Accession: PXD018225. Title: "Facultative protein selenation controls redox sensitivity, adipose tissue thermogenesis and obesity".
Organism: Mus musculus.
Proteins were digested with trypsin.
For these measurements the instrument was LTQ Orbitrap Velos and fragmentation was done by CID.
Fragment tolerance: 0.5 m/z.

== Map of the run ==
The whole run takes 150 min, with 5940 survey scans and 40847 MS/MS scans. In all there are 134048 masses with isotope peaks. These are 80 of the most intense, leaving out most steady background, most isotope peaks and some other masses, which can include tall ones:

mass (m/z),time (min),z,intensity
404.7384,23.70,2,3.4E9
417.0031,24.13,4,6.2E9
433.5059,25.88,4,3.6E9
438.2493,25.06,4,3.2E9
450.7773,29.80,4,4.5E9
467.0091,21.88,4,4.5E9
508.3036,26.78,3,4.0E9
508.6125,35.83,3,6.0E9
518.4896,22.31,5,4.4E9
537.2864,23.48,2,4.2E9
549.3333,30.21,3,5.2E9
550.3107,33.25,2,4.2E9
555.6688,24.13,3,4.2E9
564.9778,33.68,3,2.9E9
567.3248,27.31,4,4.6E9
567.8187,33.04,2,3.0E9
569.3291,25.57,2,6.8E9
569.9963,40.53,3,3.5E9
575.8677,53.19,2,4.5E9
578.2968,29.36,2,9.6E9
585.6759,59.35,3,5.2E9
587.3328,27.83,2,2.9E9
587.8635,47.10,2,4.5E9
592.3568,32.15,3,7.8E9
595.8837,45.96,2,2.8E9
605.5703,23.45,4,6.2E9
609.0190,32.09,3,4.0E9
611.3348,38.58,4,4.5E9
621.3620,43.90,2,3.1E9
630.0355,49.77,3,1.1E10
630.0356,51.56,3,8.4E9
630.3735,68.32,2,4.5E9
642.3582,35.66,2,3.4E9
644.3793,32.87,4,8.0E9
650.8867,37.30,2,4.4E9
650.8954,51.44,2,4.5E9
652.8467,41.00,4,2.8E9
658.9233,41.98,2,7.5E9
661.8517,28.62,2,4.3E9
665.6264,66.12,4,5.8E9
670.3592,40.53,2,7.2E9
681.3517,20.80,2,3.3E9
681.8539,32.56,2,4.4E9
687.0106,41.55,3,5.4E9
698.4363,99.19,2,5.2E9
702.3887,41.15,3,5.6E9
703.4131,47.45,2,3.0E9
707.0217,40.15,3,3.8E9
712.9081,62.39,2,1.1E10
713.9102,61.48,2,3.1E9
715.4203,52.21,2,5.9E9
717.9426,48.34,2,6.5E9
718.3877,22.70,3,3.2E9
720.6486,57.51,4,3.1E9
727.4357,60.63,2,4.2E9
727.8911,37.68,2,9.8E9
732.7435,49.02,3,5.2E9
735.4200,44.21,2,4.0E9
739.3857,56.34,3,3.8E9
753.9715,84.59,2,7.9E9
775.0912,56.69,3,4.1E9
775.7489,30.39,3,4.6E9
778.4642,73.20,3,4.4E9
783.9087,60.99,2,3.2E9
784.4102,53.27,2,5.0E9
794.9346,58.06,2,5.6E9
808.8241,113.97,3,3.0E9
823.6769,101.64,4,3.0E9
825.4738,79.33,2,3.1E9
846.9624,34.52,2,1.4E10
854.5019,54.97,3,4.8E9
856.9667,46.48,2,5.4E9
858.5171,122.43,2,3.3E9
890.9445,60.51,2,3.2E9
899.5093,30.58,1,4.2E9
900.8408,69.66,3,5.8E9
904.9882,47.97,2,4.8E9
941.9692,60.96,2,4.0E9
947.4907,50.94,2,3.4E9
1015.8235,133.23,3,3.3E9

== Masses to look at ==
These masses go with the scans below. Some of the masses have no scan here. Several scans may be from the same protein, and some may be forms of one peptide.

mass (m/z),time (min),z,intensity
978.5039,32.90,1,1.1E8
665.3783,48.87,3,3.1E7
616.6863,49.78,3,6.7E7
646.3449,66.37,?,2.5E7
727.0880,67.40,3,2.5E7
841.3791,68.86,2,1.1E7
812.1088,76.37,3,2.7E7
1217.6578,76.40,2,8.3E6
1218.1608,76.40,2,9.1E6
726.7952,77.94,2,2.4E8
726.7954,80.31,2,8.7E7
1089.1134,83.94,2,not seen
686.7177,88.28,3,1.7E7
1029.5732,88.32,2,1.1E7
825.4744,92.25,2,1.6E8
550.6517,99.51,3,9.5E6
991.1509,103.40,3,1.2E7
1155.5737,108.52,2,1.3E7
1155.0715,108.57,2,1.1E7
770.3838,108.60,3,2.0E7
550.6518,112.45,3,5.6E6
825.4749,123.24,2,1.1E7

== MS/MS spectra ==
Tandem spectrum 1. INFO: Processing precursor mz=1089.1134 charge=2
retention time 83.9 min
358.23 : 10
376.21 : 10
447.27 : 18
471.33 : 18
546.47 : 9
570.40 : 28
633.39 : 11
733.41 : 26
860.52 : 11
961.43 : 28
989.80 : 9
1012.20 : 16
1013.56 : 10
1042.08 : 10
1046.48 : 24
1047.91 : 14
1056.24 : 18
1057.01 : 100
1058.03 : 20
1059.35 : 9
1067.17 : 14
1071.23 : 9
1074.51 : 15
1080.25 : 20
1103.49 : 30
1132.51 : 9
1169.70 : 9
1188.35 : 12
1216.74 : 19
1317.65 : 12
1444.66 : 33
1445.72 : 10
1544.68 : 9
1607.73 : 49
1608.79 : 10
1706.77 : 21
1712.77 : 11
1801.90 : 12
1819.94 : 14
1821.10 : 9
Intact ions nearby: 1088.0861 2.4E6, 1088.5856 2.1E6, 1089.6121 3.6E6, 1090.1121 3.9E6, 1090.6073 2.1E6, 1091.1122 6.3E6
Best hit: [+229.1629]-QIVYC[+125.0477]IGGENLSVAK[+229.1629]
Probability: 99%
Protein: 26S proteasome non-ATPase regulatory subunit 5 (Psmd5, Q8BJY1)
Annotation: 358.23 b1; 376.21 y1; 447.27 y2; 471.33 b2; 546.47 y3; 570.40 b3; 633.39 y4; 733.41 b4; 860.52 y6; 961.43 b5; 1046.48 y8; 1074.51 b6; 1080.25 parent-H2O++; 1103.49 y9; 1188.35 b8; 1216.74 y10; 1317.65 b9; 1444.66 y11; 1445.72 y11 iso1; 1544.68 b11; 1607.73 y12; 1608.79 y12 iso1; 1706.77 y13; 1712.77 b13-H2O; 1801.90 b14; 1819.94 y14; 1821.10 y14 iso1

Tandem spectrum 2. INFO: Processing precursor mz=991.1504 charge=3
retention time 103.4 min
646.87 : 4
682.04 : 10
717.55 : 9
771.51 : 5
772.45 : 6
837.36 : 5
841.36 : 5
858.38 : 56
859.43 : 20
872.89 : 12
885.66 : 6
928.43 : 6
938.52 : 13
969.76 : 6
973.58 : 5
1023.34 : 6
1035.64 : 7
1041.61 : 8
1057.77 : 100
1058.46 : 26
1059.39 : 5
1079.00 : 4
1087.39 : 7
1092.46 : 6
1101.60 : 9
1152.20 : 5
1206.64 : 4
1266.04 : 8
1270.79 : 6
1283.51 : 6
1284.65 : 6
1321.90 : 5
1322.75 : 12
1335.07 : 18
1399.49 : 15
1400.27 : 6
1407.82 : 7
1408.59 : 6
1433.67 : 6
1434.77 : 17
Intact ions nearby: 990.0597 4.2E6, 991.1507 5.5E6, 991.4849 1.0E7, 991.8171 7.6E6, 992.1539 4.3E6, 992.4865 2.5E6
Best hit: [+229.1629]-VLC[+125.0477]EELLETC[+125.0477]RTEDSPLQEER
Probability: 99%
Protein: Zinc finger FYVE domain-containing protein 26 (Zfyve26, Q5DU37)
Annotation: 682.04 y16+++; 841.36 y7-NH3; 858.38 y7; 859.43 y7 iso1; 928.43 b5; 973.58 y8; 1041.61 b6; 1057.77 b14++; 1283.51 b8; 1284.65 b8 iso1; 1335.07 b19++; 1399.49 b20++

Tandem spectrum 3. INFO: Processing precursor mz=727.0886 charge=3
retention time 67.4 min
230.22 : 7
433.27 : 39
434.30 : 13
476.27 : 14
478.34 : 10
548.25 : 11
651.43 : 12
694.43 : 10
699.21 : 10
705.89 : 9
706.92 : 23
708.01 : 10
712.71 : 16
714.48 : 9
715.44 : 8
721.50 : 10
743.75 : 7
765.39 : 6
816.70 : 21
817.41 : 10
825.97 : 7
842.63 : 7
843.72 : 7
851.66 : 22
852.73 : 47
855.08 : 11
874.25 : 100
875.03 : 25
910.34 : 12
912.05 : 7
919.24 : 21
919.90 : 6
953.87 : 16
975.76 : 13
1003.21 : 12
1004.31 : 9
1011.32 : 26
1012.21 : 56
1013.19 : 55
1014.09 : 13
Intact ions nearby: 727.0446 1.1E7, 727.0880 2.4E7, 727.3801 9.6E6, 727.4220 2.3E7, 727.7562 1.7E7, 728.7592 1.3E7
Best hit: [+229.1629]-IEAAC[+125.0477]FATIK[+229.1629]DGK[+229.1629]
Probability: 90%
Protein: Isocitrate dehydrogenase [NAD] subunit alpha, mitochondrial (Idh3a, Q9D6R2)
Annotation: 433.27 y2; 434.30 y2 iso1; 548.25 y3; 816.70 b10++; 842.63 b5; 874.25 b11++; 919.24 y12++

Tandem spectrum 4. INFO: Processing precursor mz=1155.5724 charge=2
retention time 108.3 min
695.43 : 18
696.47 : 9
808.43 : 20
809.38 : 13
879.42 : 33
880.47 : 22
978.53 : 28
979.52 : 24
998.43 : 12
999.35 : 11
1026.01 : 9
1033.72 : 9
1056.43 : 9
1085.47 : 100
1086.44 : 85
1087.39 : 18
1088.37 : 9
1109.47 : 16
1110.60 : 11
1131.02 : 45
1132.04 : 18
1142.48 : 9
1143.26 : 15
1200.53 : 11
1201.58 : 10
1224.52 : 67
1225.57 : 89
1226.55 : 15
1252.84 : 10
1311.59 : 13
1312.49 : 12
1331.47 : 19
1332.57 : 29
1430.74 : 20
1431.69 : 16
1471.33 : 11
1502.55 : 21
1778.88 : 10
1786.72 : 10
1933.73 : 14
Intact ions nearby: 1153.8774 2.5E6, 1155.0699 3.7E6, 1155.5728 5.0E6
Best hit: [+229.1629]-FFGNLAVMDSPQ[+0.9840]QIC[+125.0477]ER
Probability: 35%
Runners-up: [+229.1629]-FFGNLAVMDSPQQ[+0.9840]IC[+125.0477]ER (confidence 30%); [+229.1629]-FFGNLAVMDSPQQIC[+125.0477]ER as its M+1 isotope (confidence 10%); [+229.1629]-FFGN[+0.9840]LAVMDSPQQIC[+125.0477]ER (confidence 10%)
Protein: 26S proteasome non-ATPase regulatory subunit 5 (Psmd5, Q8BJY1)
Annotation, assuming the first: 695.43 b4; 696.47 b4 iso1; 808.43 b5; 809.38 b5 iso1; 879.42 b6; 880.47 b6 iso1; 978.53 b7; 1086.44 y8; 1087.39 y8 iso1; 1109.47 b8; 1110.60 b8 iso1; 1224.52 b9; 1311.59 b10; 1312.49 b10 iso1; 1332.57 y10; 1502.55 y12; 1778.88 b14; 1786.72 y15; 1933.73 y16

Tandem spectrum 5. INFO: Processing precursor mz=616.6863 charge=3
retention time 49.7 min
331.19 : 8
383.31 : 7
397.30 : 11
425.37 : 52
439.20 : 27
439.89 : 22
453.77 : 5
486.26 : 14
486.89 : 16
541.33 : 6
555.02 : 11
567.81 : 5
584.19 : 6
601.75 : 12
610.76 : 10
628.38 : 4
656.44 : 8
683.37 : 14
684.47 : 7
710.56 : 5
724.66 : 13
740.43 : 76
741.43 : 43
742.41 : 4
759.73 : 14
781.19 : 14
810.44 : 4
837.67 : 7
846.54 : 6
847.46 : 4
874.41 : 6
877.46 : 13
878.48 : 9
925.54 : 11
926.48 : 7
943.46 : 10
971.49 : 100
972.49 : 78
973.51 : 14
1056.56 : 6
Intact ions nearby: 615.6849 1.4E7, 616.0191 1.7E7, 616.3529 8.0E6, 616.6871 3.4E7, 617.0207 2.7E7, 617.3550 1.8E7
Best hit: [+229.1629]-TPIAAGHPS[+27.9949]MNLLLR
Probability: 85%
Protein: Isocitrate dehydrogenase [NAD] subunit alpha, mitochondrial (Idh3a, Q9D6R2)
Annotation: 331.19 b1; 439.20 b7++; 486.26 y8++; 541.33 b3; 555.02 y9++; 601.75 b10-H2O++; 628.38 y5; 683.37 b5; 684.47 b5 iso1; 724.66 b12++; 740.43 b6; 741.43 b6 iso1; 759.73 y14++; 781.19 b13++; 837.67 b14++; 874.41 y7; 877.46 b7; 878.48 b7 iso1; 971.49 y8; 972.49 y8 iso1

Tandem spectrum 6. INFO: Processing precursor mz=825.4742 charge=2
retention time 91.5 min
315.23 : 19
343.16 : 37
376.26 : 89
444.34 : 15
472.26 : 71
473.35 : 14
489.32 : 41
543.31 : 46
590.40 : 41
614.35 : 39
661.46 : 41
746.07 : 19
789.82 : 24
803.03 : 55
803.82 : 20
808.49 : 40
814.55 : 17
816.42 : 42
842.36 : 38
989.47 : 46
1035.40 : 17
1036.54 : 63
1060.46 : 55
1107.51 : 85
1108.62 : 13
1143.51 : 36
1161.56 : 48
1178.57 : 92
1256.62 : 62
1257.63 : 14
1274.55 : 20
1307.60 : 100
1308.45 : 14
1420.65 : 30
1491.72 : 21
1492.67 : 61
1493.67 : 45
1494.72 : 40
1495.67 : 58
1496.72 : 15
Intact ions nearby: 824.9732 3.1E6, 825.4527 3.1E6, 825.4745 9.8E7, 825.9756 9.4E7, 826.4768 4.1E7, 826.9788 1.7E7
Best hit: [+229.1629]-IEAAC[+125.0477]FATIK[+229.1629]
Probability: 99%
Protein: Isocitrate dehydrogenase [NAD] subunit alpha, mitochondrial (Idh3a, Q9D6R2)
Annotation: 315.23 a1; 343.16 b1; 376.26 y1; 444.34 a2; 472.26 b2; 473.35 b2 iso1; 489.32 y2; 543.31 b3; 590.40 y3; 614.35 b4; 661.46 y4; 808.49 y5; 816.42 parent-H2O++; 842.36 b5; 989.47 b6; 1036.54 y6; 1060.46 b7; 1107.51 y7; 1108.62 y7 iso1; 1143.51 b8-H2O; 1161.56 b8; 1178.57 y8; 1256.62 b9-H2O; 1257.63 b9-H2O iso1; 1274.55 b9; 1307.60 y9; 1308.45 y9 iso1

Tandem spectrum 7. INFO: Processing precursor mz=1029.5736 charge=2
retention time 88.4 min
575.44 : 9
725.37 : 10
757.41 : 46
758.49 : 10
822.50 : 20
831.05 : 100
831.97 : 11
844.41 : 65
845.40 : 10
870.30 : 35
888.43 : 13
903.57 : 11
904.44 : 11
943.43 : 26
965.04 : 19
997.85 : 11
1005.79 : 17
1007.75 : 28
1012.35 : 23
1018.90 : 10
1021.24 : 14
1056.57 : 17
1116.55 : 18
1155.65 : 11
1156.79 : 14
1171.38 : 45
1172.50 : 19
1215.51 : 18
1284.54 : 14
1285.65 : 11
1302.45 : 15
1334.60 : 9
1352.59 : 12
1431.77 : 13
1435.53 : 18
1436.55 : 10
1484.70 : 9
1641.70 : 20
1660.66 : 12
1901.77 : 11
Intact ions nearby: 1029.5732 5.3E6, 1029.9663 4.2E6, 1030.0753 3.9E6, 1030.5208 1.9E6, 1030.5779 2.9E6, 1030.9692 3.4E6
Best hit: [+229.1629]-STPLSC[+125.0477]LVEQAAQK[+229.1629]
Probability: 90%
Protein: Zinc finger FYVE domain-containing protein 26 (Zfyve26, Q5DU37)
Annotation: 575.44 y3; 757.41 y5-NH3; 758.49 y5-NH3 iso1; 903.57 y6; 943.43 b6; 1056.57 b7; 1155.65 b8; 1284.54 b9; 1285.65 b9 iso1

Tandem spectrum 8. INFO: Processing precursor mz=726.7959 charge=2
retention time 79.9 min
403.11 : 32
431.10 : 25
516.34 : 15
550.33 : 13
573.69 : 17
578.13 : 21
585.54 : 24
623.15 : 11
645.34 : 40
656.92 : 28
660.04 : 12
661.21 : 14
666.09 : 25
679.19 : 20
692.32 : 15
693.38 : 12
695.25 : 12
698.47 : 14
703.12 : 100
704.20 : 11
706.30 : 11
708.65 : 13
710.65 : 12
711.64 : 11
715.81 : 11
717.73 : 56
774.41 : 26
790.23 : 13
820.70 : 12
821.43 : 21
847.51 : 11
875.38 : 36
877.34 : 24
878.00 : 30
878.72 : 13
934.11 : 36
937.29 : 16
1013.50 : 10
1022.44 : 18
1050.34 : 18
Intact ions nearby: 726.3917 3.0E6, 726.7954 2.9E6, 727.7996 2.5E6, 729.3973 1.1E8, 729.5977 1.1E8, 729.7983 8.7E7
Best hit: C[+125.0477]SDFTEEIC[+125.0477]R
Probability: 99%
Protein: Isocitrate dehydrogenase [NAD] subunit alpha, mitochondrial (Idh3a, Q9D6R2)
Annotation: 403.11 y2 or a3; 431.10 b3; 516.34 y3; 578.13 b4; 645.34 y4; 661.21 b5-H2O; 679.19 b5; 717.73 parent-H2O++; 774.41 y5; 790.23 b6-H2O; 875.38 y6; 937.29 b7; 1022.44 y7; 1050.34 b8

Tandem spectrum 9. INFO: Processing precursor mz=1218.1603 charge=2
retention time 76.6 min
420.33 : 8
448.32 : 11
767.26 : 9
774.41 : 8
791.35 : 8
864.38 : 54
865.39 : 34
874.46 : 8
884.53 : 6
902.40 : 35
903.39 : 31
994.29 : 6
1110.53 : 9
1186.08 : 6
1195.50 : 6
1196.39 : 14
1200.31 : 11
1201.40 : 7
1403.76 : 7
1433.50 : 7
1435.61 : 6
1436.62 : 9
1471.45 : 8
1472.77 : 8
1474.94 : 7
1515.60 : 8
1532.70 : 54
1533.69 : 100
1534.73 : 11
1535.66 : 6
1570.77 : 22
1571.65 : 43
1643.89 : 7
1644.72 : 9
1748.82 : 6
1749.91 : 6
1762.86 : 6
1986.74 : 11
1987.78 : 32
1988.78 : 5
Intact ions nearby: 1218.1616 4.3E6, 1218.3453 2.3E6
Best hit: [+229.1629]-AFPQTQPPVEFVPPETPPAR as its M+1 isotope
Probability: 90%
Protein: Zinc finger FYVE domain-containing protein 26 (Zfyve26, Q5DU37)
Annotation: 420.33 a2; 448.32 b2; 767.26 y7; 774.41 b5; 864.38 y8; 865.39 y8 iso1; 874.46 a6; 884.53 b6-H2O; 902.40 b6; 1110.53 y10; 1195.50 b9; 1435.61 y13; 1515.60 y14-NH3; 1532.70 y14; 1570.77 b12; 1643.89 y15-NH3

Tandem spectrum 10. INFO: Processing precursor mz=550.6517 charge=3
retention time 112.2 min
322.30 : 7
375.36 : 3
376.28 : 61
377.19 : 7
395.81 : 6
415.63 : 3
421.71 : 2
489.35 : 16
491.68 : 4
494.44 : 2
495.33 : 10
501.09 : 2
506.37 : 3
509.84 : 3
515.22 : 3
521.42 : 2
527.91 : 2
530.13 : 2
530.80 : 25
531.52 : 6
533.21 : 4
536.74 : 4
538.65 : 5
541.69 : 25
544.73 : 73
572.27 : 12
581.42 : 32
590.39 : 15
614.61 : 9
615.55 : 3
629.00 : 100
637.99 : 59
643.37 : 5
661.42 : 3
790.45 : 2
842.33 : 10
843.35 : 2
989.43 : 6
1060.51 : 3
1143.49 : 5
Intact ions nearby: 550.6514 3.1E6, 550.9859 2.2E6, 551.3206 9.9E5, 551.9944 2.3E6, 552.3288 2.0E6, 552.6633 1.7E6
The same neutral mass as scan 6, in a different charge state, but 21 min later. Recurring here: scan 6's b5, b6, b7, y1, y2, y3 and y4.
Best hit: [+229.1629]-IEAAC[+125.0477]FATIK[+229.1629]
Probability: 99%
Protein: Isocitrate dehydrogenase [NAD] subunit alpha, mitochondrial (Idh3a, Q9D6R2)
Annotation: 376.28 y1; 377.19 y1 iso1; 395.81 y5-H2O++; 421.71 b5++; 489.35 y2; 495.33 b6++; 509.84 y6-H2O++; 530.80 b7++; 544.73 parent-H2O+++; 572.27 b8-H2O++; 581.42 b8++; 590.39 y3; 629.00 b9-H2O++; 637.99 b9++; 643.37 y4-H2O; 661.42 y4; 790.45 y5-H2O; 842.33 b5; 843.35 b5 iso1; 989.43 b6; 1060.51 b7

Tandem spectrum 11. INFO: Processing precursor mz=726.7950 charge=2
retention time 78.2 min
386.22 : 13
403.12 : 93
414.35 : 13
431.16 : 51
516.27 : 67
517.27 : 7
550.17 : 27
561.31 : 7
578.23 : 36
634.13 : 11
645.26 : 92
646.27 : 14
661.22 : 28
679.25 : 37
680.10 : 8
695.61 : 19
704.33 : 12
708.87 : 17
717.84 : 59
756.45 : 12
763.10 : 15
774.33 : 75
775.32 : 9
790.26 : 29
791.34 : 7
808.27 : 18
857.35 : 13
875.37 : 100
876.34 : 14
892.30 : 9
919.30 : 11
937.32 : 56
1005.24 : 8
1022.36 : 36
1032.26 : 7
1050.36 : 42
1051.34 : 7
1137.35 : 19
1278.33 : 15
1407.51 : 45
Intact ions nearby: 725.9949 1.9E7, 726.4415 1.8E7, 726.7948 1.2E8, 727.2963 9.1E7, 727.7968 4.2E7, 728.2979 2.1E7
The same precursor as scan 8, but 2 min earlier. The peaks in common include that scan's b5, b7, b8, y3, y4, y5, y6 and y7.
Best hit: C[+125.0477]SDFTEEIC[+125.0477]R
Probability: 99%
Protein: Isocitrate dehydrogenase [NAD] subunit alpha, mitochondrial (Idh3a, Q9D6R2)
Annotation: 386.22 y2-NH3; 403.12 y2 or a3; 431.16 b3; 516.27 y3; 517.27 y3 iso1; 550.17 a4; 578.23 b4; 645.26 y4; 646.27 y4 iso1; 661.22 b5-H2O; 679.25 b5; 680.10 b5 iso1; 717.84 parent-H2O++; 774.33 y5; 775.32 y5 iso1; 790.26 b6-H2O; 791.34 b6-H2O iso1; 808.27 b6; 857.35 y6-H2O; 875.37 y6; 876.34 y6 iso1; 919.30 b7-H2O; 937.32 b7; 1022.36 y7; 1032.26 b8-H2O; 1050.36 b8; 1051.34 b8 iso1; 1137.35 y8; 1278.33 b9

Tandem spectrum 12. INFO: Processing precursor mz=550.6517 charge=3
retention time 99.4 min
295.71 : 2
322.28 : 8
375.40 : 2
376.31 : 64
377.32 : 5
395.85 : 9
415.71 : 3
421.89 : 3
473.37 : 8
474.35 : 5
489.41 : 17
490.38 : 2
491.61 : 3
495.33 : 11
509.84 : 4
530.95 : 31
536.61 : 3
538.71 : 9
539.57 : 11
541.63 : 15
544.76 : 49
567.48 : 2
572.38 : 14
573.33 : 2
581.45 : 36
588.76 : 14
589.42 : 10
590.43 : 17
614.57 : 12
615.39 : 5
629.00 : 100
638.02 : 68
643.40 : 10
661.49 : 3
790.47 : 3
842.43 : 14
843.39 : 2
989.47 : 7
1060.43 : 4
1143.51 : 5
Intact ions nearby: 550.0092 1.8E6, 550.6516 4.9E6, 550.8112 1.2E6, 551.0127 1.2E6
The same precursor as scan 10, but 13 min earlier. Shared peaks include that scan's b7, b7++, b8++, b9++, y1, y2, y3 and y4.
Best hit: [+229.1629]-IEAAC[+125.0477]FATIK[+229.1629]
Probability: 99%
Protein: Isocitrate dehydrogenase [NAD] subunit alpha, mitochondrial (Idh3a, Q9D6R2)
Annotation: 295.71 y3++; 376.31 y1; 377.32 y1 iso1; 395.85 y5-H2O++; 421.89 b5++; 489.41 y2; 490.38 y2 iso1; 495.33 b6++; 509.84 y6-H2O++; 530.95 b7++; 544.76 parent-H2O+++; 572.38 y3-H2O or b8-H2O++; 581.45 b8++; 590.43 y3; 614.57 b4; 615.39 b4 iso1; 629.00 b9-H2O++; 638.02 b9++; 643.40 y4-H2O; 661.49 y4; 790.47 y5-H2O; 842.43 b5; 843.39 b5 iso1; 989.47 b6; 1060.43 b7; 1143.51 b8-H2O

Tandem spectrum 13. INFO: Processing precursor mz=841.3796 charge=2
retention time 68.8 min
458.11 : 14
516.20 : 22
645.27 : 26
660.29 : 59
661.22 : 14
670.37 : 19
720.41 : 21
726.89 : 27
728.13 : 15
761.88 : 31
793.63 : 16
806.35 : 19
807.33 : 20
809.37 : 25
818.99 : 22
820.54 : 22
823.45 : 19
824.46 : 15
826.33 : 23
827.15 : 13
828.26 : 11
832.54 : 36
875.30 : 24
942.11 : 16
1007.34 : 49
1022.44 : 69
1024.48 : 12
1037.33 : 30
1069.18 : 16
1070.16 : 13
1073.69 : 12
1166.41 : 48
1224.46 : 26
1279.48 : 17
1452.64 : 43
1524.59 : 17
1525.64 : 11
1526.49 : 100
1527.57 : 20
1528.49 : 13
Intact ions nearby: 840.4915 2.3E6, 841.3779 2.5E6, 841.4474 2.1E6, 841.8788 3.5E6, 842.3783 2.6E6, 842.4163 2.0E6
Relative to scan 8, the neutral mass is about 229.17 Da heavier. Shared peaks include that scan's y3, y4, y6 and y7. Shifted by that mass: scan 8's b3 to 660.29, b4 to 807.33, b7 to 1166.41, b8 to 1279.48.
Best hit: [+229.1629]-C[+125.0477]SDFTEEIC[+125.0477]R
Probability: 99%
Protein: Isocitrate dehydrogenase [NAD] subunit alpha, mitochondrial (Idh3a, Q9D6R2)
Annotation: 458.11 b1; 516.20 y3; 645.27 y4; 660.29 b3; 661.22 b3 iso1; 807.33 b4; 832.54 parent-H2O++; 875.30 y6; 1022.44 y7; 1037.33 b6; 1166.41 b7; 1224.46 y9; 1279.48 b8

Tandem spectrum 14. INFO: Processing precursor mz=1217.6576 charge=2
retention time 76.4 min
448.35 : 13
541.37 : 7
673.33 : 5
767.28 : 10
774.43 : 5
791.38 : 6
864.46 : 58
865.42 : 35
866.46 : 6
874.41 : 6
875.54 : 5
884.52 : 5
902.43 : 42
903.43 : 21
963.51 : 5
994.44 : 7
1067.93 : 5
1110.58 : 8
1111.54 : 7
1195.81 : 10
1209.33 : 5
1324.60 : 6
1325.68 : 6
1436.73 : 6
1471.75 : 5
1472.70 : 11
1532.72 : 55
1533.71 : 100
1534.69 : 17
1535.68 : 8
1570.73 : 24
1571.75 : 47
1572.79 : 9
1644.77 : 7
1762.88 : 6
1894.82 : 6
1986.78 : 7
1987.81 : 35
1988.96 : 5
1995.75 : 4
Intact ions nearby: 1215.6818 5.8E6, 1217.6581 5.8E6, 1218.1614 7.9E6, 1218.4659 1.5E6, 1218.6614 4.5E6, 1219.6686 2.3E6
Best hit: [+229.1629]-AFPQTQPPVEFVPPETPPAR
Probability: 99%
Protein: Zinc finger FYVE domain-containing protein 26 (Zfyve26, Q5DU37)
Annotation: 448.35 b2; 541.37 y5; 673.33 b4; 767.28 y7; 774.43 b5; 864.46 y8; 865.42 y8 iso1; 874.41 a6; 884.52 b6-H2O; 902.43 b6; 903.43 b6 iso1; 963.51 y9; 1110.58 y10; 1111.54 y10 iso1; 1195.81 b9; 1324.60 b10; 1471.75 b11; 1532.72 y14; 1570.73 b12

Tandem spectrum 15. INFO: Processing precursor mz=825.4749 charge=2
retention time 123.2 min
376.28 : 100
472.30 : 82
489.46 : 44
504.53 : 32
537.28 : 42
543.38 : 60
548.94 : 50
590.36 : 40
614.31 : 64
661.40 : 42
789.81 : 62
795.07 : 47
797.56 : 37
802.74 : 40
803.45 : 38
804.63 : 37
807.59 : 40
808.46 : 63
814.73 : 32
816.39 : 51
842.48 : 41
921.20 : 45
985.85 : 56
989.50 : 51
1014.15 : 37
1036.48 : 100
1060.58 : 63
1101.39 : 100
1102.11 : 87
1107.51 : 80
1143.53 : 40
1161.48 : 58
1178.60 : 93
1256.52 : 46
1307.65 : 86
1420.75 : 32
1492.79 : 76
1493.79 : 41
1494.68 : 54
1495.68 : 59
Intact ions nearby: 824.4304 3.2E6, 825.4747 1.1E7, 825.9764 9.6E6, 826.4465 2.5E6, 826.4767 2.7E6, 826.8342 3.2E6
Same precursor as scan 6, but 32 min later. Shared peaks include that scan's y2, y3, y4, y5, y6, y7, y8 and y9.
Best hit: [+229.1629]-IEAAC[+125.0477]FATIK[+229.1629]
Probability: 99%
Protein: Isocitrate dehydrogenase [NAD] subunit alpha, mitochondrial (Idh3a, Q9D6R2)
Annotation: 376.28 y1; 472.30 b2; 489.46 y2; 543.38 b3; 590.36 y3; 614.31 b4; 661.40 y4; 808.46 y5; 816.39 parent-H2O++; 842.48 b5; 989.50 b6; 1036.48 y6; 1060.58 b7; 1107.51 y7; 1143.53 b8-H2O; 1161.48 b8; 1178.60 y8; 1307.65 y9

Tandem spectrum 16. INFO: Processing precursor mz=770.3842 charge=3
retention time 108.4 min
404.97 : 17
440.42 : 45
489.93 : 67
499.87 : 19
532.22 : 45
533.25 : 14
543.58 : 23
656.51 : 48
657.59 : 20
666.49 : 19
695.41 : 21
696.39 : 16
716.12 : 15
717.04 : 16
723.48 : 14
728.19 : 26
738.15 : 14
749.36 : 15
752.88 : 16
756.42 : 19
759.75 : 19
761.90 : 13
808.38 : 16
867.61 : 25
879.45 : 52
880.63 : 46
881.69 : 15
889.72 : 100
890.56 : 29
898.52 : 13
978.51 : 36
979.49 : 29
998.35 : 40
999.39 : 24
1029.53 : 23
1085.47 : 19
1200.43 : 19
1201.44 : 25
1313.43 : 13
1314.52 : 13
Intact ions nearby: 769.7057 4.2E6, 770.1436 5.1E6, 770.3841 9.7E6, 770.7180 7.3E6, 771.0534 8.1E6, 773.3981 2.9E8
Best hit: [+229.1629]-FFGNLAVMDSPQQIC[+125.0477]ER
Probability: 99%
Protein: 26S proteasome non-ATPase regulatory subunit 5 (Psmd5, Q8BJY1)
Annotation: 440.42 b6++; 489.93 b7++; 499.87 y7++; 532.22 y3; 533.25 y3 iso1; 543.58 y8++; 656.51 b10++; 666.49 y10++; 695.41 b4; 716.12 y11++; 808.38 b5; 879.45 b6; 889.72 b14++; 978.51 b7; 979.49 b7 iso1; 998.35 y7; 999.39 y7 iso1; 1085.47 y8; 1200.43 y9; 1314.52 y10-NH3

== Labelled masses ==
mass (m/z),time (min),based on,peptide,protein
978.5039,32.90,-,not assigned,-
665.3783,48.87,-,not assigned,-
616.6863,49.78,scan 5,[+229.1629]-TPIAAGHPS[+27.9949]MNLLLR,Idh3a
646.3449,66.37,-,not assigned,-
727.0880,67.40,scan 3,[+229.1629]-IEAAC[+125.0477]FATIK[+229.1629]DGK[+229.1629],Idh3a
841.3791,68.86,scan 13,[+229.1629]-C[+125.0477]SDFTEEIC[+125.0477]R,Idh3a
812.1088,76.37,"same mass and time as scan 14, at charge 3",[+229.1629]-AFPQTQPPVEFVPPETPPAR,Zfyve26
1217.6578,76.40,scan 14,[+229.1629]-AFPQTQPPVEFVPPETPPAR,Zfyve26
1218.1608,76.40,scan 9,[+229.1629]-AFPQTQPPVEFVPPETPPAR as its M+1 isotope,Zfyve26
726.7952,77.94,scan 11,C[+125.0477]SDFTEEIC[+125.0477]R,Idh3a
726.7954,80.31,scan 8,C[+125.0477]SDFTEEIC[+125.0477]R,Idh3a
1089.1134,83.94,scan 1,[+229.1629]-QIVYC[+125.0477]IGGENLSVAK[+229.1629],Psmd5
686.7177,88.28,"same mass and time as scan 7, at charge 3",[+229.1629]-STPLSC[+125.0477]LVEQAAQK[+229.1629],Zfyve26
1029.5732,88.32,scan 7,[+229.1629]-STPLSC[+125.0477]LVEQAAQK[+229.1629],Zfyve26
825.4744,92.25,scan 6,[+229.1629]-IEAAC[+125.0477]FATIK[+229.1629],Idh3a
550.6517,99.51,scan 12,[+229.1629]-IEAAC[+125.0477]FATIK[+229.1629],Idh3a
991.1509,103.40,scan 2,[+229.1629]-VLC[+125.0477]EELLETC[+125.0477]RTEDSPLQEER,Zfyve26
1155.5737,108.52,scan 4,[+229.1629]-FFGNLAVMDSPQ[+0.9840]QIC[+125.0477]ER (uncertain),Psmd5
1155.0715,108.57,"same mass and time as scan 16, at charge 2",[+229.1629]-FFGNLAVMDSPQQIC[+125.0477]ER,Psmd5
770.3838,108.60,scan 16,[+229.1629]-FFGNLAVMDSPQQIC[+125.0477]ER,Psmd5
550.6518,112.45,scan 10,[+229.1629]-IEAAC[+125.0477]FATIK[+229.1629],Idh3a
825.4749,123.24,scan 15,[+229.1629]-IEAAC[+125.0477]FATIK[+229.1629],Idh3a

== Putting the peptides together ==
- Scans 1, 4 and 16: 2 peptides of 26S proteasome non-ATPase regulatory subunit 5 (Psmd5, Q8BJY1). These scans cover residues 129-143 and 276-292 of its 504 residues.
- Scans 2, 7, 9 and 14: 3 peptides of Zinc finger FYVE domain-containing protein 26 (Zfyve26, Q5DU37). These scans cover residues 232-252, 1096-1109 and 1777-1796 of its 2529 residues.
- Scans 3, 5, 6, 8, 10, 11, 12, 13 and 15: 4 peptides of Isocitrate dehydrogenase [NAD] subunit alpha, mitochondrial (Idh3a, Q9D6R2). These scans cover residues 101-115, 327-339 and 351-360 of its 366 residues.